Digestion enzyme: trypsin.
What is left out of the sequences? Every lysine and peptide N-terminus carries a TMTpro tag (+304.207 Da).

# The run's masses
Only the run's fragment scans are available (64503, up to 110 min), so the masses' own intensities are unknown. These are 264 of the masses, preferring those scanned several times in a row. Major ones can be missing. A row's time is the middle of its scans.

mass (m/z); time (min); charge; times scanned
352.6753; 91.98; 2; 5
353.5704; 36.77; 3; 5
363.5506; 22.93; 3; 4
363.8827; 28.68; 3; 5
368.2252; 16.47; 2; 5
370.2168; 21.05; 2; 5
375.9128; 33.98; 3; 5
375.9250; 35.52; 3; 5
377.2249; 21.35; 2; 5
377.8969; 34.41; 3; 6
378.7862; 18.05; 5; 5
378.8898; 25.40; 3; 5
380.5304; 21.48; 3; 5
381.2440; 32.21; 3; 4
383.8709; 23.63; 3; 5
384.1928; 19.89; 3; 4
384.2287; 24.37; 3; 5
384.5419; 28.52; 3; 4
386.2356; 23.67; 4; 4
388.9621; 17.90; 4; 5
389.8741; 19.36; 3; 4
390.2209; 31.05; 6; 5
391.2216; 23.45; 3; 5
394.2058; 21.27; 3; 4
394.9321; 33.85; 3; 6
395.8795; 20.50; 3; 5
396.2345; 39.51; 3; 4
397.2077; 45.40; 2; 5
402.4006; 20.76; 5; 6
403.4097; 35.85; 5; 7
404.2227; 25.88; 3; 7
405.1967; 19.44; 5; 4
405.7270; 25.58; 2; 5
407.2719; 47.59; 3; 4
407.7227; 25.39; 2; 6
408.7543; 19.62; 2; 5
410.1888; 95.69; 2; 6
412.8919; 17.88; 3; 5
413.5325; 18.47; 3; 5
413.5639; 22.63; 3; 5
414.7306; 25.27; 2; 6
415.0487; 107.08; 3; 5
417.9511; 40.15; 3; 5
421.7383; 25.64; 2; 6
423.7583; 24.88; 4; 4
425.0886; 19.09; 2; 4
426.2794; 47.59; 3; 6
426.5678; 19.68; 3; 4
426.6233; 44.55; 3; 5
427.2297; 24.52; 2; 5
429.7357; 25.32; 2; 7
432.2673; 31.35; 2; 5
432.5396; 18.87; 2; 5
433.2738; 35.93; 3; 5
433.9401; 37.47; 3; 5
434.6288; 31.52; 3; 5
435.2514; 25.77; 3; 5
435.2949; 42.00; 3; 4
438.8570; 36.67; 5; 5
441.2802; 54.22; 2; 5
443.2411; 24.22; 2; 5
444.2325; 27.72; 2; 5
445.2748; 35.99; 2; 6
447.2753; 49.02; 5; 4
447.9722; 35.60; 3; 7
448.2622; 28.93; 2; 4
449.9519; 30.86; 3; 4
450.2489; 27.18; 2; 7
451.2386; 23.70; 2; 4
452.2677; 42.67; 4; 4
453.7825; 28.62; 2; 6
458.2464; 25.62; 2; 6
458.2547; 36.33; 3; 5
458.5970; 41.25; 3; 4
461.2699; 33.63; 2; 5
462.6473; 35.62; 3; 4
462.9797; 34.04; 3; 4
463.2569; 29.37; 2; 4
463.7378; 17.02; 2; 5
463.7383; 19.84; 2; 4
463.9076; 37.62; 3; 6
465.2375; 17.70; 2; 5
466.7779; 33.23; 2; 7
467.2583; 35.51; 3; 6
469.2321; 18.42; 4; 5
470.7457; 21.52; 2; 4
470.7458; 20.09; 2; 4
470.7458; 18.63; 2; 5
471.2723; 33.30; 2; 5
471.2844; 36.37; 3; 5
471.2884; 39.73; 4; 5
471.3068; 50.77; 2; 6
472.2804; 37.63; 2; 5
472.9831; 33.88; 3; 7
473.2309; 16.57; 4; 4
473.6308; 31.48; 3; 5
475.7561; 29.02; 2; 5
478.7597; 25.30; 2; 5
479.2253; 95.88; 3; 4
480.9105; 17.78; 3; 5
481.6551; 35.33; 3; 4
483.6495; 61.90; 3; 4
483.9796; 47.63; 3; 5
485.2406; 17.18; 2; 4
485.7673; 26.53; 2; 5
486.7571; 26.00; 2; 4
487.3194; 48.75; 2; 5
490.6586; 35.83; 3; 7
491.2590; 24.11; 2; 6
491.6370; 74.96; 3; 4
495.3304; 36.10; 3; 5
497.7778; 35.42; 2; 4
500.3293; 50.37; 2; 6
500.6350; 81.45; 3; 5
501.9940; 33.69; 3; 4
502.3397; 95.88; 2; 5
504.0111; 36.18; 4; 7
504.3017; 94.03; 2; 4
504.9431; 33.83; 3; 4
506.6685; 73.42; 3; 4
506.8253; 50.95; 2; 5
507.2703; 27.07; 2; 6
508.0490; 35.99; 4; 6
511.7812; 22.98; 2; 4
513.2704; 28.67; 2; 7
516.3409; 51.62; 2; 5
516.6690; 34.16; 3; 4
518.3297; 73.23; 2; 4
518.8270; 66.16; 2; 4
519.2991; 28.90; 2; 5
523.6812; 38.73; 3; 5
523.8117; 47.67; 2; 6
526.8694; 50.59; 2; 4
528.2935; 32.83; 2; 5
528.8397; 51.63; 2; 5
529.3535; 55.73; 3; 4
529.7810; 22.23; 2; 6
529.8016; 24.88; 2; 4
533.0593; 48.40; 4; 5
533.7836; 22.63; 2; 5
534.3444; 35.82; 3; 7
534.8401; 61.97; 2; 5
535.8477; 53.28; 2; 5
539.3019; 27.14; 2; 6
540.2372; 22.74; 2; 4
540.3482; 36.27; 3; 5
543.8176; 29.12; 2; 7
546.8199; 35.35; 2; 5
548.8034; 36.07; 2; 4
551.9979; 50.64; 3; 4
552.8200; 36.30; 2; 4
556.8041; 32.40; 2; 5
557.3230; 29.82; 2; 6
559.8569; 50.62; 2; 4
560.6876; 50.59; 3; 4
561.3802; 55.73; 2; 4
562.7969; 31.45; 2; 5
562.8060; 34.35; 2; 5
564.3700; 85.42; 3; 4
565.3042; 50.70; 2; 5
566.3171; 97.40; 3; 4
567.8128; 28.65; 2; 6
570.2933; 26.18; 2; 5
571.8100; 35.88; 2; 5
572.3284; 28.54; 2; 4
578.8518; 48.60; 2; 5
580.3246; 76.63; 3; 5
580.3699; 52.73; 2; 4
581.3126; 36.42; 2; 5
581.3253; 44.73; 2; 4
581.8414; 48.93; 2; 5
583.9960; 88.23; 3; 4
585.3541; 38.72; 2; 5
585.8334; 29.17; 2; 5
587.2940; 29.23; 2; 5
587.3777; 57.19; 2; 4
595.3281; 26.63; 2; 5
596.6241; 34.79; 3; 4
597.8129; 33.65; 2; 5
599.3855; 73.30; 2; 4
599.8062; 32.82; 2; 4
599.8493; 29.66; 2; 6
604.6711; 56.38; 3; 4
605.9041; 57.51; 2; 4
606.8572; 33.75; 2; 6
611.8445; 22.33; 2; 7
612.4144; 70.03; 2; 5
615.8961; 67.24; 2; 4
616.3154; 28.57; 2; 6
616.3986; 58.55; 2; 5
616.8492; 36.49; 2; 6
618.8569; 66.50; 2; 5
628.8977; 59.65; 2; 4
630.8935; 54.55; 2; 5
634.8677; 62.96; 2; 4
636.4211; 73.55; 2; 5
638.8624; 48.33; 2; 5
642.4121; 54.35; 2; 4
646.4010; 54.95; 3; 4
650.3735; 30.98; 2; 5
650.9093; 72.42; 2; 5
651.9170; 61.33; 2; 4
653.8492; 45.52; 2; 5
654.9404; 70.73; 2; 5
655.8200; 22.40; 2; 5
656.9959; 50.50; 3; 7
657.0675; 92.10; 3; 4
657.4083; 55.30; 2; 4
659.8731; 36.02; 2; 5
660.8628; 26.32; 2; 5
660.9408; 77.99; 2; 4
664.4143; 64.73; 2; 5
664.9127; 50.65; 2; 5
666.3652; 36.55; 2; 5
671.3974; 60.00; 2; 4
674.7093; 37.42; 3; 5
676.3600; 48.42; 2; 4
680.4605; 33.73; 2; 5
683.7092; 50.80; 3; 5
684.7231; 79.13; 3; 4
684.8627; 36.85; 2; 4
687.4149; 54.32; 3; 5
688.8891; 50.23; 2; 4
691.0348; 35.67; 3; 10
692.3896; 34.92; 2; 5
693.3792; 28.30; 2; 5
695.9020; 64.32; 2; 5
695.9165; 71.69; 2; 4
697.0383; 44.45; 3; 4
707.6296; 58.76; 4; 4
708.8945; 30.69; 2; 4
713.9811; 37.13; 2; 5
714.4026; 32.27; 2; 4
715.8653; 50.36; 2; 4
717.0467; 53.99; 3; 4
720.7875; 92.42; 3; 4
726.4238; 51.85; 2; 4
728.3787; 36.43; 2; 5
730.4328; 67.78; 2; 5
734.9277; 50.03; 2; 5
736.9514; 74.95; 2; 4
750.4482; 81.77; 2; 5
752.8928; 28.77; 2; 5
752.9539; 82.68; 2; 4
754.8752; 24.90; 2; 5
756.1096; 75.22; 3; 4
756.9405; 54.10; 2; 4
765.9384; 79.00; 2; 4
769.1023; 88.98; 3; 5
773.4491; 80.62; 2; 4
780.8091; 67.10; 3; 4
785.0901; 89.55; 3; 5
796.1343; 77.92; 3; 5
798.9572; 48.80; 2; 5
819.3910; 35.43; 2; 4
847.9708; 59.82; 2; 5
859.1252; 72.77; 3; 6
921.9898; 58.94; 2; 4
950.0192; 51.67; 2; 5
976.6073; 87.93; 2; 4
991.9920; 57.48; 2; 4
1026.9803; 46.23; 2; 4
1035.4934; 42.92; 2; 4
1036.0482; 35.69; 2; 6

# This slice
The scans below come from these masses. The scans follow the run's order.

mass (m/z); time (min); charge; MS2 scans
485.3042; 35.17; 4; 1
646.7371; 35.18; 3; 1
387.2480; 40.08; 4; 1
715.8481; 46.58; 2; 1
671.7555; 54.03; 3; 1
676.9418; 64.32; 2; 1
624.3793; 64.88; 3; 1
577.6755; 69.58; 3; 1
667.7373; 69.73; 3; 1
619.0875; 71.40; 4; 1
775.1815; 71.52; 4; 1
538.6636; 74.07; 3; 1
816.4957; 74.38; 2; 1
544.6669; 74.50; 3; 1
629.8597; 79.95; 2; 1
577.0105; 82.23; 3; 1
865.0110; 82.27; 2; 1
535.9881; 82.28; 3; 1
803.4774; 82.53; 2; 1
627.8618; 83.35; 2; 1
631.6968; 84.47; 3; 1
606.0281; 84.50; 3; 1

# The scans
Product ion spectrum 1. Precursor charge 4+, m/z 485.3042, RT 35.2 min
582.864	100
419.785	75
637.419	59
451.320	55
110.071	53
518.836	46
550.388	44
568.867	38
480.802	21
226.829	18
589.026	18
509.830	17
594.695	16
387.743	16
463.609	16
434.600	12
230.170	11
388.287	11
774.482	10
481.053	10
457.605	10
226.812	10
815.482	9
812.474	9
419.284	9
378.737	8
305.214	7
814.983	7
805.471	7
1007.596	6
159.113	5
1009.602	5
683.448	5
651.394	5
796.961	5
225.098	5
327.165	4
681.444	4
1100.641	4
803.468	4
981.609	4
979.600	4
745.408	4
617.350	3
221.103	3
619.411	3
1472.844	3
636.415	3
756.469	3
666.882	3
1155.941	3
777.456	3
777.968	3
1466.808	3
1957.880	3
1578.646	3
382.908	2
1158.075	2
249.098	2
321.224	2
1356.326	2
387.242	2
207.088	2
Possible peptides:
1. TKPTQHSVK - near certain
Peak annotations:
mz,ion
110.071,imm. H
207.088,HS-H2O internal
225.098,HS internal
305.214,cleaved tag
327.165,PTQ internal
378.737,y4-H2O++
387.743,y4++
419.785,b2++
434.600,b6+++
451.320,y1+
463.609,b7+++
480.802,parent-H2O++++
481.053,parent-H2O++++ M+1
509.830,b4-H2O++
518.836,b4++
550.388,y2+
582.864,b5++
619.411,y3-H2O+
637.419,y3+
651.394,b6++
756.469,y4-H2O+
774.482,y4+
1100.641,y7+

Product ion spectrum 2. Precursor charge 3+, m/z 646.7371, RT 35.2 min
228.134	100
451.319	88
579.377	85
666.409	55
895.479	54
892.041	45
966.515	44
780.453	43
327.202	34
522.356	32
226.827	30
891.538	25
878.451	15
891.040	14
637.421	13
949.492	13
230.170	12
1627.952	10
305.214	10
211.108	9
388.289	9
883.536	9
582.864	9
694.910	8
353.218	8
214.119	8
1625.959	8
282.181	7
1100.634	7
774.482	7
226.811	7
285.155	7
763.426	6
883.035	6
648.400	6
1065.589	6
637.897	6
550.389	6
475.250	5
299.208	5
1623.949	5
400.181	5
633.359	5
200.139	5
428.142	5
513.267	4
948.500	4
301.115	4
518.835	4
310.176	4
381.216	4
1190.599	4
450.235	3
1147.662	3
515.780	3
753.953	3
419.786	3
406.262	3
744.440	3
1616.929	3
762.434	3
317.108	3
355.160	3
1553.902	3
The same neutral mass as scan 1, in a different charge state and at about the same time. The peaks in common include scan 1's b2++, b4++, b5++, y1+, y2+, y3+, y4+ and y7+.
Possible peptides:
1. TKPTQHSVK - near certain
Peak annotations:
mz,ion
305.214,cleaved tag
406.262,b1+
419.786,b2++
451.319,y1+
518.835,b4++
550.389,y2+
582.864,b5++
637.421,y3+
694.910,b7++
744.440,b8++
774.482,y4+
1100.634,y7+

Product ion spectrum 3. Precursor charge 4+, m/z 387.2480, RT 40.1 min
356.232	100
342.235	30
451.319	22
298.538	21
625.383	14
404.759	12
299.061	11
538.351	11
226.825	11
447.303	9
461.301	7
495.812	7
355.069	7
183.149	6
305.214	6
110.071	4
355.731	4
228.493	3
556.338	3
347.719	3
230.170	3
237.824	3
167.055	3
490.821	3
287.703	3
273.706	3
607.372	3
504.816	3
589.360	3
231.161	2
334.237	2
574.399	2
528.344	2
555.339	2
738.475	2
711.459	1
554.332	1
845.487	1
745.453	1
Possible peptides:
1. RLHPLSSK - near certain
Peak annotations:
mz,ion
110.071,imm. H
231.161,b1++
237.824,b3+++
287.703,b2++
305.214,cleaved tag
347.719,b3-NH3++
356.232,b3++
404.759,b4++
451.319,y1+
461.301,b5++
495.812,b6-H2O++
504.816,b6++
538.351,y2+
574.399,b2+
607.372,y3-H2O+
625.383,y3+
711.459,b3+

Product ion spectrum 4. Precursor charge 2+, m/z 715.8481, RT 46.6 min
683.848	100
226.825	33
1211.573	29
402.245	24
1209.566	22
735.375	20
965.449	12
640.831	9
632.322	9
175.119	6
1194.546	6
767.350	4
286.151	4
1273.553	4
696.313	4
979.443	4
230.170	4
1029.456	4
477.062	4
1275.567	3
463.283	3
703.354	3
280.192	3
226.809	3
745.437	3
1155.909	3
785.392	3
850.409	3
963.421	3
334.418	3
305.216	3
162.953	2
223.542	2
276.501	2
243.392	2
Possible peptides:
1. M(ox)EDAFDVQR - near certain
Peak annotations:
mz,ion
175.119,y1+
286.151,y2-NH3+
402.245,y3+
632.322,b3-CH4SO+
683.848,parent-CH4SO++
696.313,b3+
703.354,b4-CH4SO+
735.375,y6+
767.350,b4+
850.409,y7+
965.449,b6-CH4SO+
979.443,y8+
1029.456,b6+

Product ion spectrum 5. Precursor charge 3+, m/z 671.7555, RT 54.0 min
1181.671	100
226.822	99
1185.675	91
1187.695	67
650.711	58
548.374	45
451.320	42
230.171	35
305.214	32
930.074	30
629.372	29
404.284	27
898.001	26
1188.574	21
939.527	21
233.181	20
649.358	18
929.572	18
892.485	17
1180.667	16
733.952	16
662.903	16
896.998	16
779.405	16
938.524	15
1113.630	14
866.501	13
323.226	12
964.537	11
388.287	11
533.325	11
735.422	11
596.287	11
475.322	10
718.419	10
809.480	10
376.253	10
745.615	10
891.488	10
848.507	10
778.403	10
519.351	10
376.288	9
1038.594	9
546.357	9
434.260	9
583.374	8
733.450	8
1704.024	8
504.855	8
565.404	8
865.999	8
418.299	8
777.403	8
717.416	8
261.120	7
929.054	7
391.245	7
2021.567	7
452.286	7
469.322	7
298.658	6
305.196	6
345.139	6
Possible peptides:
1. IKSVEASAAPK - very likely
Peak annotations:
mz,ion
305.214,cleaved tag
418.299,b1+
451.320,y1+
469.322,b3++
548.374,y2+
583.374,b5++
733.450,b9++
848.507,y6+

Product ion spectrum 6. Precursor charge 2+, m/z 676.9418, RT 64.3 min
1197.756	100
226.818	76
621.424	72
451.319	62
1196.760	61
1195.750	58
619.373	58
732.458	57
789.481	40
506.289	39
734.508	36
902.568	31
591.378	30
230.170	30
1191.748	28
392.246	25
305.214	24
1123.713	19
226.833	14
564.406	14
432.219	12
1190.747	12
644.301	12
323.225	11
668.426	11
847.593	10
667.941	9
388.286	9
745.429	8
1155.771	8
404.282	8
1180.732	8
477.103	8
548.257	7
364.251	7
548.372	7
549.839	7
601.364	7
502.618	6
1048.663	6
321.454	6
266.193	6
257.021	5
Possible peptides:
1. SNIIGIK - near certain
Peak annotations:
mz,ion
305.214,cleaved tag
364.251,a1+
392.246,b1+
451.319,y1+
506.289,b2+
564.406,y2+
591.378,a3+
601.364,b3-H2O+
619.373,b3+
621.424,y3+
667.941,parent-H2O++
668.426,parent-NH3++
732.458,b4+
734.508,y4+
789.481,b5+
847.593,y5+
902.568,b6+

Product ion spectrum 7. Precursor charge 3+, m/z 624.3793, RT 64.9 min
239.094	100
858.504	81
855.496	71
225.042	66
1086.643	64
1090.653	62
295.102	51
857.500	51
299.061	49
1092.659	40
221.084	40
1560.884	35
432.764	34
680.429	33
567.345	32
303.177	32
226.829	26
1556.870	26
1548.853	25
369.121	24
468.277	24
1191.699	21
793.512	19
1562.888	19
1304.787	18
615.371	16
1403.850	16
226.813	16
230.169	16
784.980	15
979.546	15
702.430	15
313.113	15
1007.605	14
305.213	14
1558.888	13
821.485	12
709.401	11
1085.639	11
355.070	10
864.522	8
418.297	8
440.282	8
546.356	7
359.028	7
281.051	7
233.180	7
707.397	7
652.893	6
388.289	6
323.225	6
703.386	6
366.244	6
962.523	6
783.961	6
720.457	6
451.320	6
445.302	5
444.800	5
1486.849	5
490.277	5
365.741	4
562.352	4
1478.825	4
Possible peptides:
1. YVILVDKEQR - near certain
Peak annotations:
mz,ion
303.177,y2+
305.213,cleaved tag
432.764,y4++
440.282,a1+
468.277,b1+
490.277,y5++
567.345,b2+
652.893,y8++
680.429,b3+
702.430,y9++
720.457,b7++
784.980,b8++
793.512,b4+
864.522,y4+
962.523,y5-NH3+
979.546,y5+
1007.605,b6+
1191.699,y7+
1304.787,y8+
1403.850,y9+

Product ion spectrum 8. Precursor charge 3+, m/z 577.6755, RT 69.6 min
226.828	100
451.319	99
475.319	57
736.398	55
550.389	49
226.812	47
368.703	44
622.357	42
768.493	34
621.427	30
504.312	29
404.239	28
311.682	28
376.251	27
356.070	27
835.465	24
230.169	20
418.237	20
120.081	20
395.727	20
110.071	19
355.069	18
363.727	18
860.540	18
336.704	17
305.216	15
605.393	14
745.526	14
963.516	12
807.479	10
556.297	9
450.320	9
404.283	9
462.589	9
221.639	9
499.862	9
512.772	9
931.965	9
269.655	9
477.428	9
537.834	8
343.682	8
Possible peptides:
1. GLM(ox)NVQFAVK - near certain
Peak annotations:
mz,ion
120.081,imm. F
305.216,cleaved tag
451.319,y1+
475.319,b2+
550.389,y2+
621.427,y3+
622.357,b3+
736.398,b4+
768.493,y4+
835.465,b5+
963.516,b6+

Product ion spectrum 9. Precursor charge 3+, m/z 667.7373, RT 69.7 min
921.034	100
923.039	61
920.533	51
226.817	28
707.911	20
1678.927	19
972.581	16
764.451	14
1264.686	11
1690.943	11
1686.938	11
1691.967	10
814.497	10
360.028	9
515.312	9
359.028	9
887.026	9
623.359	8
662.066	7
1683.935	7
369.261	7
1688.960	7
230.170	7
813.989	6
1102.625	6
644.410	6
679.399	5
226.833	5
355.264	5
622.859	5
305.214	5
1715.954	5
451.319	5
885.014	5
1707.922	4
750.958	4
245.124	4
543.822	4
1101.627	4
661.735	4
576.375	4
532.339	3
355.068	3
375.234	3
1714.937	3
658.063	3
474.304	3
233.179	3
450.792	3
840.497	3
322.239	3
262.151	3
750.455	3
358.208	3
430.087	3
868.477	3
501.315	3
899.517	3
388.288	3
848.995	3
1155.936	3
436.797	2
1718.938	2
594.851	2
Possible peptides:
1. KYEGTGLGLVLSR - near certain
Peak annotations:
mz,ion
245.124,y2-NH3+
262.151,y2+
305.214,cleaved tag
358.208,y3-NH3+
369.261,b1++
375.234,y3+
450.792,b2++
474.304,y4+
515.312,b3++
543.822,b4++
622.859,b6++
623.359,b6++ M+1
644.410,y6+
661.735,parent-H2O+++
662.066,parent-NH3+++
679.399,b7++
707.911,b8++
764.451,b9++
813.989,b10++
814.497,b10++ M+1
972.581,y10+
1101.627,y11+
1264.686,y12+

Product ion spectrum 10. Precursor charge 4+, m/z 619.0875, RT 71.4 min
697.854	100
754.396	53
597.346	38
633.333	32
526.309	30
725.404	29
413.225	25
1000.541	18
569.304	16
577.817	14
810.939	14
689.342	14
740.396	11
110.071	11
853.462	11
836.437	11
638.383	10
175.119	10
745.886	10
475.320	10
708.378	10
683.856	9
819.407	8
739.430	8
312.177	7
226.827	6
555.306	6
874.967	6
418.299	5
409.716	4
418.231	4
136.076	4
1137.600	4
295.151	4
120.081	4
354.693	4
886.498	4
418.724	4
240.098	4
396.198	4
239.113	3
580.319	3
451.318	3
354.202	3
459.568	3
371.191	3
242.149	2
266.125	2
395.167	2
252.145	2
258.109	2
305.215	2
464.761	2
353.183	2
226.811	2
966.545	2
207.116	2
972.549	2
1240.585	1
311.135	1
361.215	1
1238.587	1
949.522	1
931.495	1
Possible peptides:
1. LGYTFNHQELLQQALTHR - near certain
Peak annotations:
mz,ion
110.071,imm. H
120.081,imm. F
136.076,imm. Y
175.119,y1+
207.116,y3++
239.113,TH internal
240.098,QE-H2O internal
242.149,LQ internal
258.109,QE internal
266.125,HQ internal
295.151,y2-NH3+
305.215,cleaved tag
312.177,y2+
353.183,QEL-H2O internal
354.202,y6-H2O++
354.693,y6-NH3++
371.191,QEL internal
395.167,HQE internal
396.198,y3-NH3+
413.225,y3+
418.231,y7-H2O++
418.299,b1+
418.724,y7-NH3++
475.320,b2+
526.309,y4+
569.304,b7++
580.319,y5-NH3+
597.346,y5+
633.333,b8++
638.383,b3+
689.342,b9-NH3++
697.854,b9++
708.378,y6-NH3+
725.404,y6+
739.430,b4+
745.886,b10-NH3++
754.396,b10++
810.939,b11++
836.437,y7-NH3+
853.462,y7+
874.967,b12++
886.498,b5+
949.522,y8-NH3+
966.545,y8+
972.549,a6+
1000.541,b6+
1137.600,b7+

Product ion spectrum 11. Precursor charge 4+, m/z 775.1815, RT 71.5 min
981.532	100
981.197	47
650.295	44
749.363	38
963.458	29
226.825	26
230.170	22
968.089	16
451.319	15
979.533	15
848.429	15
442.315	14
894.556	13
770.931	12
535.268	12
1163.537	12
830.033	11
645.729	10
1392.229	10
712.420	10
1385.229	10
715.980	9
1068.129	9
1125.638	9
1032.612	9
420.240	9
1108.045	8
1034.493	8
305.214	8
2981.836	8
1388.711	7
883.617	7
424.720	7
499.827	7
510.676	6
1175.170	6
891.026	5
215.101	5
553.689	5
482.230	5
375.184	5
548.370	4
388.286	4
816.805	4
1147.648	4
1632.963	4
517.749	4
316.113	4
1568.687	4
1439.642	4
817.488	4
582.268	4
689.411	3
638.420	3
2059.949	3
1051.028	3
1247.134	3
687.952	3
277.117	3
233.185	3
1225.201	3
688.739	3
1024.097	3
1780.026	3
Possible peptides:
1. DDDVVDAEFEEVKDKK - near certain
Peak annotations:
mz,ion
215.101,DV internal
277.117,EF internal
305.214,cleaved tag
316.113,DAE internal
420.240,b1+
442.315,y2++
451.319,y1+
499.827,y3++
510.676,y5+++
535.268,b2+
553.689,y6+++
645.729,y8+++
650.295,b3+
688.739,y9+++
712.420,y10+++
715.980,y4++
749.363,b4+
770.931,parent-NH3++++
816.805,y13+++
830.033,y6++
848.429,b5+
883.617,y2+
894.556,y7++
963.458,b6+
968.089,y8++
1024.097,y9-NH3++
1032.612,y9++
1034.493,b7+
1068.129,y10++
1108.045,b14++
1125.638,y11++
1163.537,b8+
1175.170,y12++
1439.642,b10+
1568.687,b11+

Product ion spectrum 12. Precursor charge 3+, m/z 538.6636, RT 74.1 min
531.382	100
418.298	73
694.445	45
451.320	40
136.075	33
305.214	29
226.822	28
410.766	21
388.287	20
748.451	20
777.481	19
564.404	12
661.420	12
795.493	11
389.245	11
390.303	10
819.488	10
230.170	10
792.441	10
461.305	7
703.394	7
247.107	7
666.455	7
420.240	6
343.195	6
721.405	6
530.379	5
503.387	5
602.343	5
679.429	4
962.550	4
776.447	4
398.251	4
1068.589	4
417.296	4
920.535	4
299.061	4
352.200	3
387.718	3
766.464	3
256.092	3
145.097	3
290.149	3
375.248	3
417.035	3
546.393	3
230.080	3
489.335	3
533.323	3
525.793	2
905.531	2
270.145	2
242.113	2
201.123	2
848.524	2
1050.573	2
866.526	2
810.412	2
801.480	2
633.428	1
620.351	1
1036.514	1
Possible peptides:
1. LIYTAS(-h2o)DLK - toss-up
2. LIYTASD(-h2o)LK - long shot
Peak annotations for the first candidate:
mz,ion
136.075,imm. Y
242.113,TAS(-h2o) internal
256.092,AS(-h2o)D internal
305.214,cleaved tag
390.303,a1+
418.298,b1+
451.320,y1+
503.387,a2+
531.382,b2+
546.393,y2-H2O+
564.404,y2+
661.420,y3-H2O+
666.455,a3+
679.429,y3+
694.445,b3+
748.451,y4+
777.481,b4-H2O+
795.493,b4+
801.480,y5-H2O+
819.488,y5+
848.524,b5-H2O+
866.526,b5+
920.535,y6+
1050.573,b7+

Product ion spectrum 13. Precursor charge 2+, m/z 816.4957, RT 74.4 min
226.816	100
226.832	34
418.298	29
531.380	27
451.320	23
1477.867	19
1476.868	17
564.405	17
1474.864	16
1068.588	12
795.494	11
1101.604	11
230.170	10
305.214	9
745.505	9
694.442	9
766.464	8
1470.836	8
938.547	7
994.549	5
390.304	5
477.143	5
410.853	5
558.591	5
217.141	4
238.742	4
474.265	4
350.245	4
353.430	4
Possible peptides:
1. LIYTASDLK - near certain
Peak annotations:
mz,ion
305.214,cleaved tag
390.304,a1+
418.298,b1+
451.320,y1+
531.380,b2+
564.405,y2+
694.442,b3+
766.464,y4+
795.494,b4+
938.547,y6+
1068.588,b7+
1101.604,y7+

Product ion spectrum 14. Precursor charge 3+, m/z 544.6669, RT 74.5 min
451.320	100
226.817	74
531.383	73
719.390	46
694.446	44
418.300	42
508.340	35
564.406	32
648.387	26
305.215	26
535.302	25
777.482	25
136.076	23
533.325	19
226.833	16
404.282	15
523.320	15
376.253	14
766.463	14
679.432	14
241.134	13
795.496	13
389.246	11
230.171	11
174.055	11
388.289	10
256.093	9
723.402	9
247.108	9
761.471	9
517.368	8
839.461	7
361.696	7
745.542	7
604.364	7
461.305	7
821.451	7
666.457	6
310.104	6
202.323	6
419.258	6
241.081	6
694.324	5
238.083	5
Same neutral mass as scan 13, at another charge and at about the same time. The peaks in common include that scan's b1+, b2+, b3+, b4+, y1+, y2+ and y4+.
Possible peptides:
1. LIYTASDLK - near certain
Peak annotations:
mz,ion
136.076,imm. Y
305.215,cleaved tag
418.300,b1+
419.258,y5++
451.320,y1+
531.383,b2+
564.406,y2+
666.457,a3+
679.432,y3+
694.446,b3+
766.463,y4+
777.482,b4-H2O+
795.496,b4+

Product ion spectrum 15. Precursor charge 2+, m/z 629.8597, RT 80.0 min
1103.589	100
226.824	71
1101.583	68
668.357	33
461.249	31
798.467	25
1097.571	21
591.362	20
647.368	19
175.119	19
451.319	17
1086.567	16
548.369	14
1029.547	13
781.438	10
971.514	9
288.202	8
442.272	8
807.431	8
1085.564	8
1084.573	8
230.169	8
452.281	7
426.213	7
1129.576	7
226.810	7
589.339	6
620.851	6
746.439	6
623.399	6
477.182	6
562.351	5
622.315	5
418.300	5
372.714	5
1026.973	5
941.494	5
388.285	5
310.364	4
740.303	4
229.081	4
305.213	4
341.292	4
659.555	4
Possible peptides:
1. FSELW(kyn)LR - very likely
Peak annotations:
mz,ion
175.119,y1+
288.202,y2+
305.213,cleaved tag
452.281,b1+
461.249,y3-NH3+
591.362,y4+
620.851,parent-H2O++
668.357,b3+
781.438,b4+
807.431,y6+
971.514,b5+

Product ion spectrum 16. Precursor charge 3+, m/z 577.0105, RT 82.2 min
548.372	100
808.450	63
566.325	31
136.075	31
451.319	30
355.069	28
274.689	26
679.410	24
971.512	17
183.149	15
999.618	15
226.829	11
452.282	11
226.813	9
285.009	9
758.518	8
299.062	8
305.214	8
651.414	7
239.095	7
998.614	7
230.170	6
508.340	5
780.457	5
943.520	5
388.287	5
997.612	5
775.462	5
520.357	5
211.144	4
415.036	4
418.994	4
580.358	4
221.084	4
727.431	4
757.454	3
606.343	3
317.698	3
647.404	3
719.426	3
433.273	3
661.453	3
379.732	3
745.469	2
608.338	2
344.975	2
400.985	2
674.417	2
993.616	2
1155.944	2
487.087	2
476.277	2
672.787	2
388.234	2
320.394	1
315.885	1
Possible peptides:
1. FNLEYPLPK - near certain
Peak annotations:
mz,ion
136.075,imm. Y
183.149,PL-CO internal
211.144,PL internal
274.689,y2++
305.214,cleaved tag
451.319,y1+
452.282,b1+
548.372,y2+
566.325,b2+
651.414,a3+
661.453,y3+
679.410,b3+
780.457,a4+
808.450,b4+
943.520,a5+
971.512,b5+

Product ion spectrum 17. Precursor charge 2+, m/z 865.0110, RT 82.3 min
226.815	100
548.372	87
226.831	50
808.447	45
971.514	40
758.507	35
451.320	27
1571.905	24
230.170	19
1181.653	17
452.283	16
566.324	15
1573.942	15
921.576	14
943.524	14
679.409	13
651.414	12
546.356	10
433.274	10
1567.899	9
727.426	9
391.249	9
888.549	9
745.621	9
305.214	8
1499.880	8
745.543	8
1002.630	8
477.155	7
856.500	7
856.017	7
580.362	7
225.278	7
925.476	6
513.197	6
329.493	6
The same neutral mass as scan 16, at another charge and at about the same time. The peaks in common include that scan's b1+, b2+, b3+, b4+, b5+, y1+ and y2+.
Possible peptides:
1. FNLEYPLPK - near certain
Peak annotations:
mz,ion
305.214,cleaved tag
451.320,y1+
452.283,b1+
548.372,y2+
566.324,b2+
651.414,a3+
679.409,b3+
758.507,y4+
808.447,b4+
856.500,parent-NH3++
921.576,y5+
943.524,a5+
971.514,b5+
1181.653,b7+

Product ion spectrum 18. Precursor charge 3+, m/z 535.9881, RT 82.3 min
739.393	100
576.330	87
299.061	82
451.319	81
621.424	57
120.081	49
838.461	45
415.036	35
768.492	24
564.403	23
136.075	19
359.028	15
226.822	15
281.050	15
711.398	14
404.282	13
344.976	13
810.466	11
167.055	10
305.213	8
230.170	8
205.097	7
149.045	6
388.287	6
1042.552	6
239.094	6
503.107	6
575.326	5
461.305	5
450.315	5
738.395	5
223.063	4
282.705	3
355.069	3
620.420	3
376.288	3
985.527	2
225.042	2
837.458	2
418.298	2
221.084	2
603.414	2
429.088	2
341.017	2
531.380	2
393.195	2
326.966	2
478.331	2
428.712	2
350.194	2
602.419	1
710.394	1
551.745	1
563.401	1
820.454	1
Possible peptides:
1. VGDYVFGLK - near certain
Peak annotations:
mz,ion
120.081,imm. F
136.075,imm. Y
205.097,FG internal
282.705,y2++
305.213,cleaved tag
376.288,a1+
404.282,b1+
451.319,y1+
461.305,b2+
564.403,y2+
576.330,b3+
603.414,y3-H2O+
621.424,y3+
711.398,a4+
739.393,b4+
768.492,y4+
810.466,a5+
820.454,b5-H2O+
838.461,b5+
985.527,b6+
1042.552,b7+

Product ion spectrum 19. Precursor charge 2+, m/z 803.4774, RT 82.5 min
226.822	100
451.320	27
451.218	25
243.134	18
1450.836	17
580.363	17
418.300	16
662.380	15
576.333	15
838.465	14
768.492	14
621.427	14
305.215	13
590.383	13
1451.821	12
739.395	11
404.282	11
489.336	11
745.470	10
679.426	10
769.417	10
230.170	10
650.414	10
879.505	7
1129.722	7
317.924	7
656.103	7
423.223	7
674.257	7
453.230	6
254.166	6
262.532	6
The same neutral mass as scan 18, in a different charge state and at about the same time. The peaks in common include that scan's b1+, b3+, b4+, b5+, y1+, y3+ and y4+.
Possible peptides:
1. VGDYVFGLK - near certain
Peak annotations:
mz,ion
305.215,cleaved tag
404.282,b1+
451.320,y1+
576.333,b3+
621.427,y3+
739.395,b4+
768.492,y4+
838.465,b5+

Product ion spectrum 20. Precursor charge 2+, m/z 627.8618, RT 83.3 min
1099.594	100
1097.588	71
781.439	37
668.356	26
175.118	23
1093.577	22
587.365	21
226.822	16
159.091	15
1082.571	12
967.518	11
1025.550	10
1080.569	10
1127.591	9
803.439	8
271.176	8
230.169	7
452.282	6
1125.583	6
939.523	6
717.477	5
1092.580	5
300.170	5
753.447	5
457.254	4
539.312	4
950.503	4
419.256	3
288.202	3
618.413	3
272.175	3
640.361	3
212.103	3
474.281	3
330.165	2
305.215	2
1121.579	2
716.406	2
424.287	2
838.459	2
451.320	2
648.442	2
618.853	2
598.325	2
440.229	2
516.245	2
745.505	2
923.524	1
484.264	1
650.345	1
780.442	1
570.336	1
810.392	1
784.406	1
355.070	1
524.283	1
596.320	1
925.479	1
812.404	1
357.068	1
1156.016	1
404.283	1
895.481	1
Compared with scan 15, the neutral mass is about 4.00 Da lighter. Recurring here: scan 15's b1+, b3+, b4+, y1+ and y2+. Moved by the same mass: scan 15's b5+ to 967.518, y4+ to 587.365, y6+ to 803.439.
Possible peptides:
1. FSELWLR - near certain
Peak annotations:
mz,ion
159.091,imm. W
175.118,y1+
271.176,y2-NH3+
288.202,y2+
305.215,cleaved tag
330.165,SEL internal
424.287,a1+
452.282,b1+
457.254,y3-NH3+
474.281,y3+
516.245,SELW internal
539.312,b2+
570.336,y4-NH3+
587.365,y4+
618.853,parent-H2O++
640.361,a3+
650.345,b3-H2O+
668.356,b3+
716.406,y5+
753.447,a4+
781.439,b4+
803.439,y6+
939.523,a5+
967.518,b5+

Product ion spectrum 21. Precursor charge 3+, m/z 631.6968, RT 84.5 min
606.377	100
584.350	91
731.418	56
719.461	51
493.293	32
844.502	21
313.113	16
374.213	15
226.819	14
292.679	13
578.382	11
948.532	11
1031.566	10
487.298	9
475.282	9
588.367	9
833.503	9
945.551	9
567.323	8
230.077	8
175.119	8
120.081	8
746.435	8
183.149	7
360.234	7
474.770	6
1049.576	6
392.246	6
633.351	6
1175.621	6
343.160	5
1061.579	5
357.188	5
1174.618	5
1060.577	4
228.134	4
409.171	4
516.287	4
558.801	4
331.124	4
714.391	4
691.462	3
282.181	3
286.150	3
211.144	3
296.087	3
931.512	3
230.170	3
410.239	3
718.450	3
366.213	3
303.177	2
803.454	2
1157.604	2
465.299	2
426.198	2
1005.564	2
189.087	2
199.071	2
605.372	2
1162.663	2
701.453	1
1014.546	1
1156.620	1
Possible peptides:
1. STLINDTLFPIAQR - near certain
Peak annotations:
mz,ion
120.081,imm. F
175.119,y1+
183.149,PI-CO internal
211.144,PI internal
228.134,IN internal
230.077,ND internal
282.181,PIA internal
286.150,y2-NH3+
292.679,y5++
303.177,y2+
313.113,NDT-H2O internal
331.124,NDT internal
343.160,IND internal
357.188,y3-NH3+
366.213,y6++
374.213,y3+
392.246,b1+
410.239,PIAQ internal
465.299,a2+
475.282,b2-H2O+
487.298,y4+
493.293,b2+
567.323,y5-NH3+
578.382,a3+
584.350,y5+
588.367,b3-H2O+
606.377,b3+
691.462,a4+
701.453,b4-H2O+
714.391,y6-NH3+
719.461,b4+
731.418,y6+
833.503,b5+
844.502,y7+
931.512,b6-NH3+
945.551,y8+
948.532,b6+
1031.566,b7-H2O+
1049.576,b7+
1060.577,y9+
1061.579,y9+ M+1
1162.663,b8+
1174.618,y10+
1175.621,y10+ M+1

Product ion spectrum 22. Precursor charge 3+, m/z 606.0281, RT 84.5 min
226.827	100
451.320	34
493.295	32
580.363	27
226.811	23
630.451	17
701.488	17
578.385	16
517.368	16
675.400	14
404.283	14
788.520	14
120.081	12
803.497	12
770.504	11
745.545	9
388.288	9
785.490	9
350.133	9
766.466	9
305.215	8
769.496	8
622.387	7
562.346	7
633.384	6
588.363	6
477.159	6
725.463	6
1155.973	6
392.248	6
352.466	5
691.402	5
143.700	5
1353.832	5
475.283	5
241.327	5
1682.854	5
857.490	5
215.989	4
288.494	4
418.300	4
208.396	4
Possible peptides:
1. VLLASFDSVEK - near certain
Peak annotations:
mz,ion
120.081,imm. F
305.215,cleaved tag
350.133,SFD internal
404.283,b1+
451.320,y1+
517.368,b2+
562.346,y2-H2O+
580.363,y2+
630.451,b3+
701.488,b4+
766.466,y4+
770.504,b5-H2O+
788.520,b5+

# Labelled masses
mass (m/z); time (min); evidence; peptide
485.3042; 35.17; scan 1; TKPTQHSVK
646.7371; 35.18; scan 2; TKPTQHSVK
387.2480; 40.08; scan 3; RLHPLSSK
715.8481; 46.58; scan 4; M(ox)EDAFDVQR
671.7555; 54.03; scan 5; IKSVEASAAPK
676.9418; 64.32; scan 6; SNIIGIK
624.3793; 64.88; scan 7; YVILVDKEQR
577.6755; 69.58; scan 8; GLM(ox)NVQFAVK
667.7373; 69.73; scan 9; KYEGTGLGLVLSR
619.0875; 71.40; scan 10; LGYTFNHQELLQQALTHR
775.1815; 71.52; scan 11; DDDVVDAEFEEVKDKK
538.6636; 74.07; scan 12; LIYTAS(-h2o)DLK (site uncertain)
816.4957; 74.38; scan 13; LIYTASDLK
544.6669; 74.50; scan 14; LIYTASDLK
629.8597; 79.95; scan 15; FSELW(kyn)LR
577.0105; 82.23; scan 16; FNLEYPLPK
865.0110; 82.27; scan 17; FNLEYPLPK
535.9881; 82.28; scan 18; VGDYVFGLK
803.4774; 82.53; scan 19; VGDYVFGLK
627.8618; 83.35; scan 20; FSELWLR
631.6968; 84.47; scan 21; STLINDTLFPIAQR
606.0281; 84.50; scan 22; VLLASFDSVEK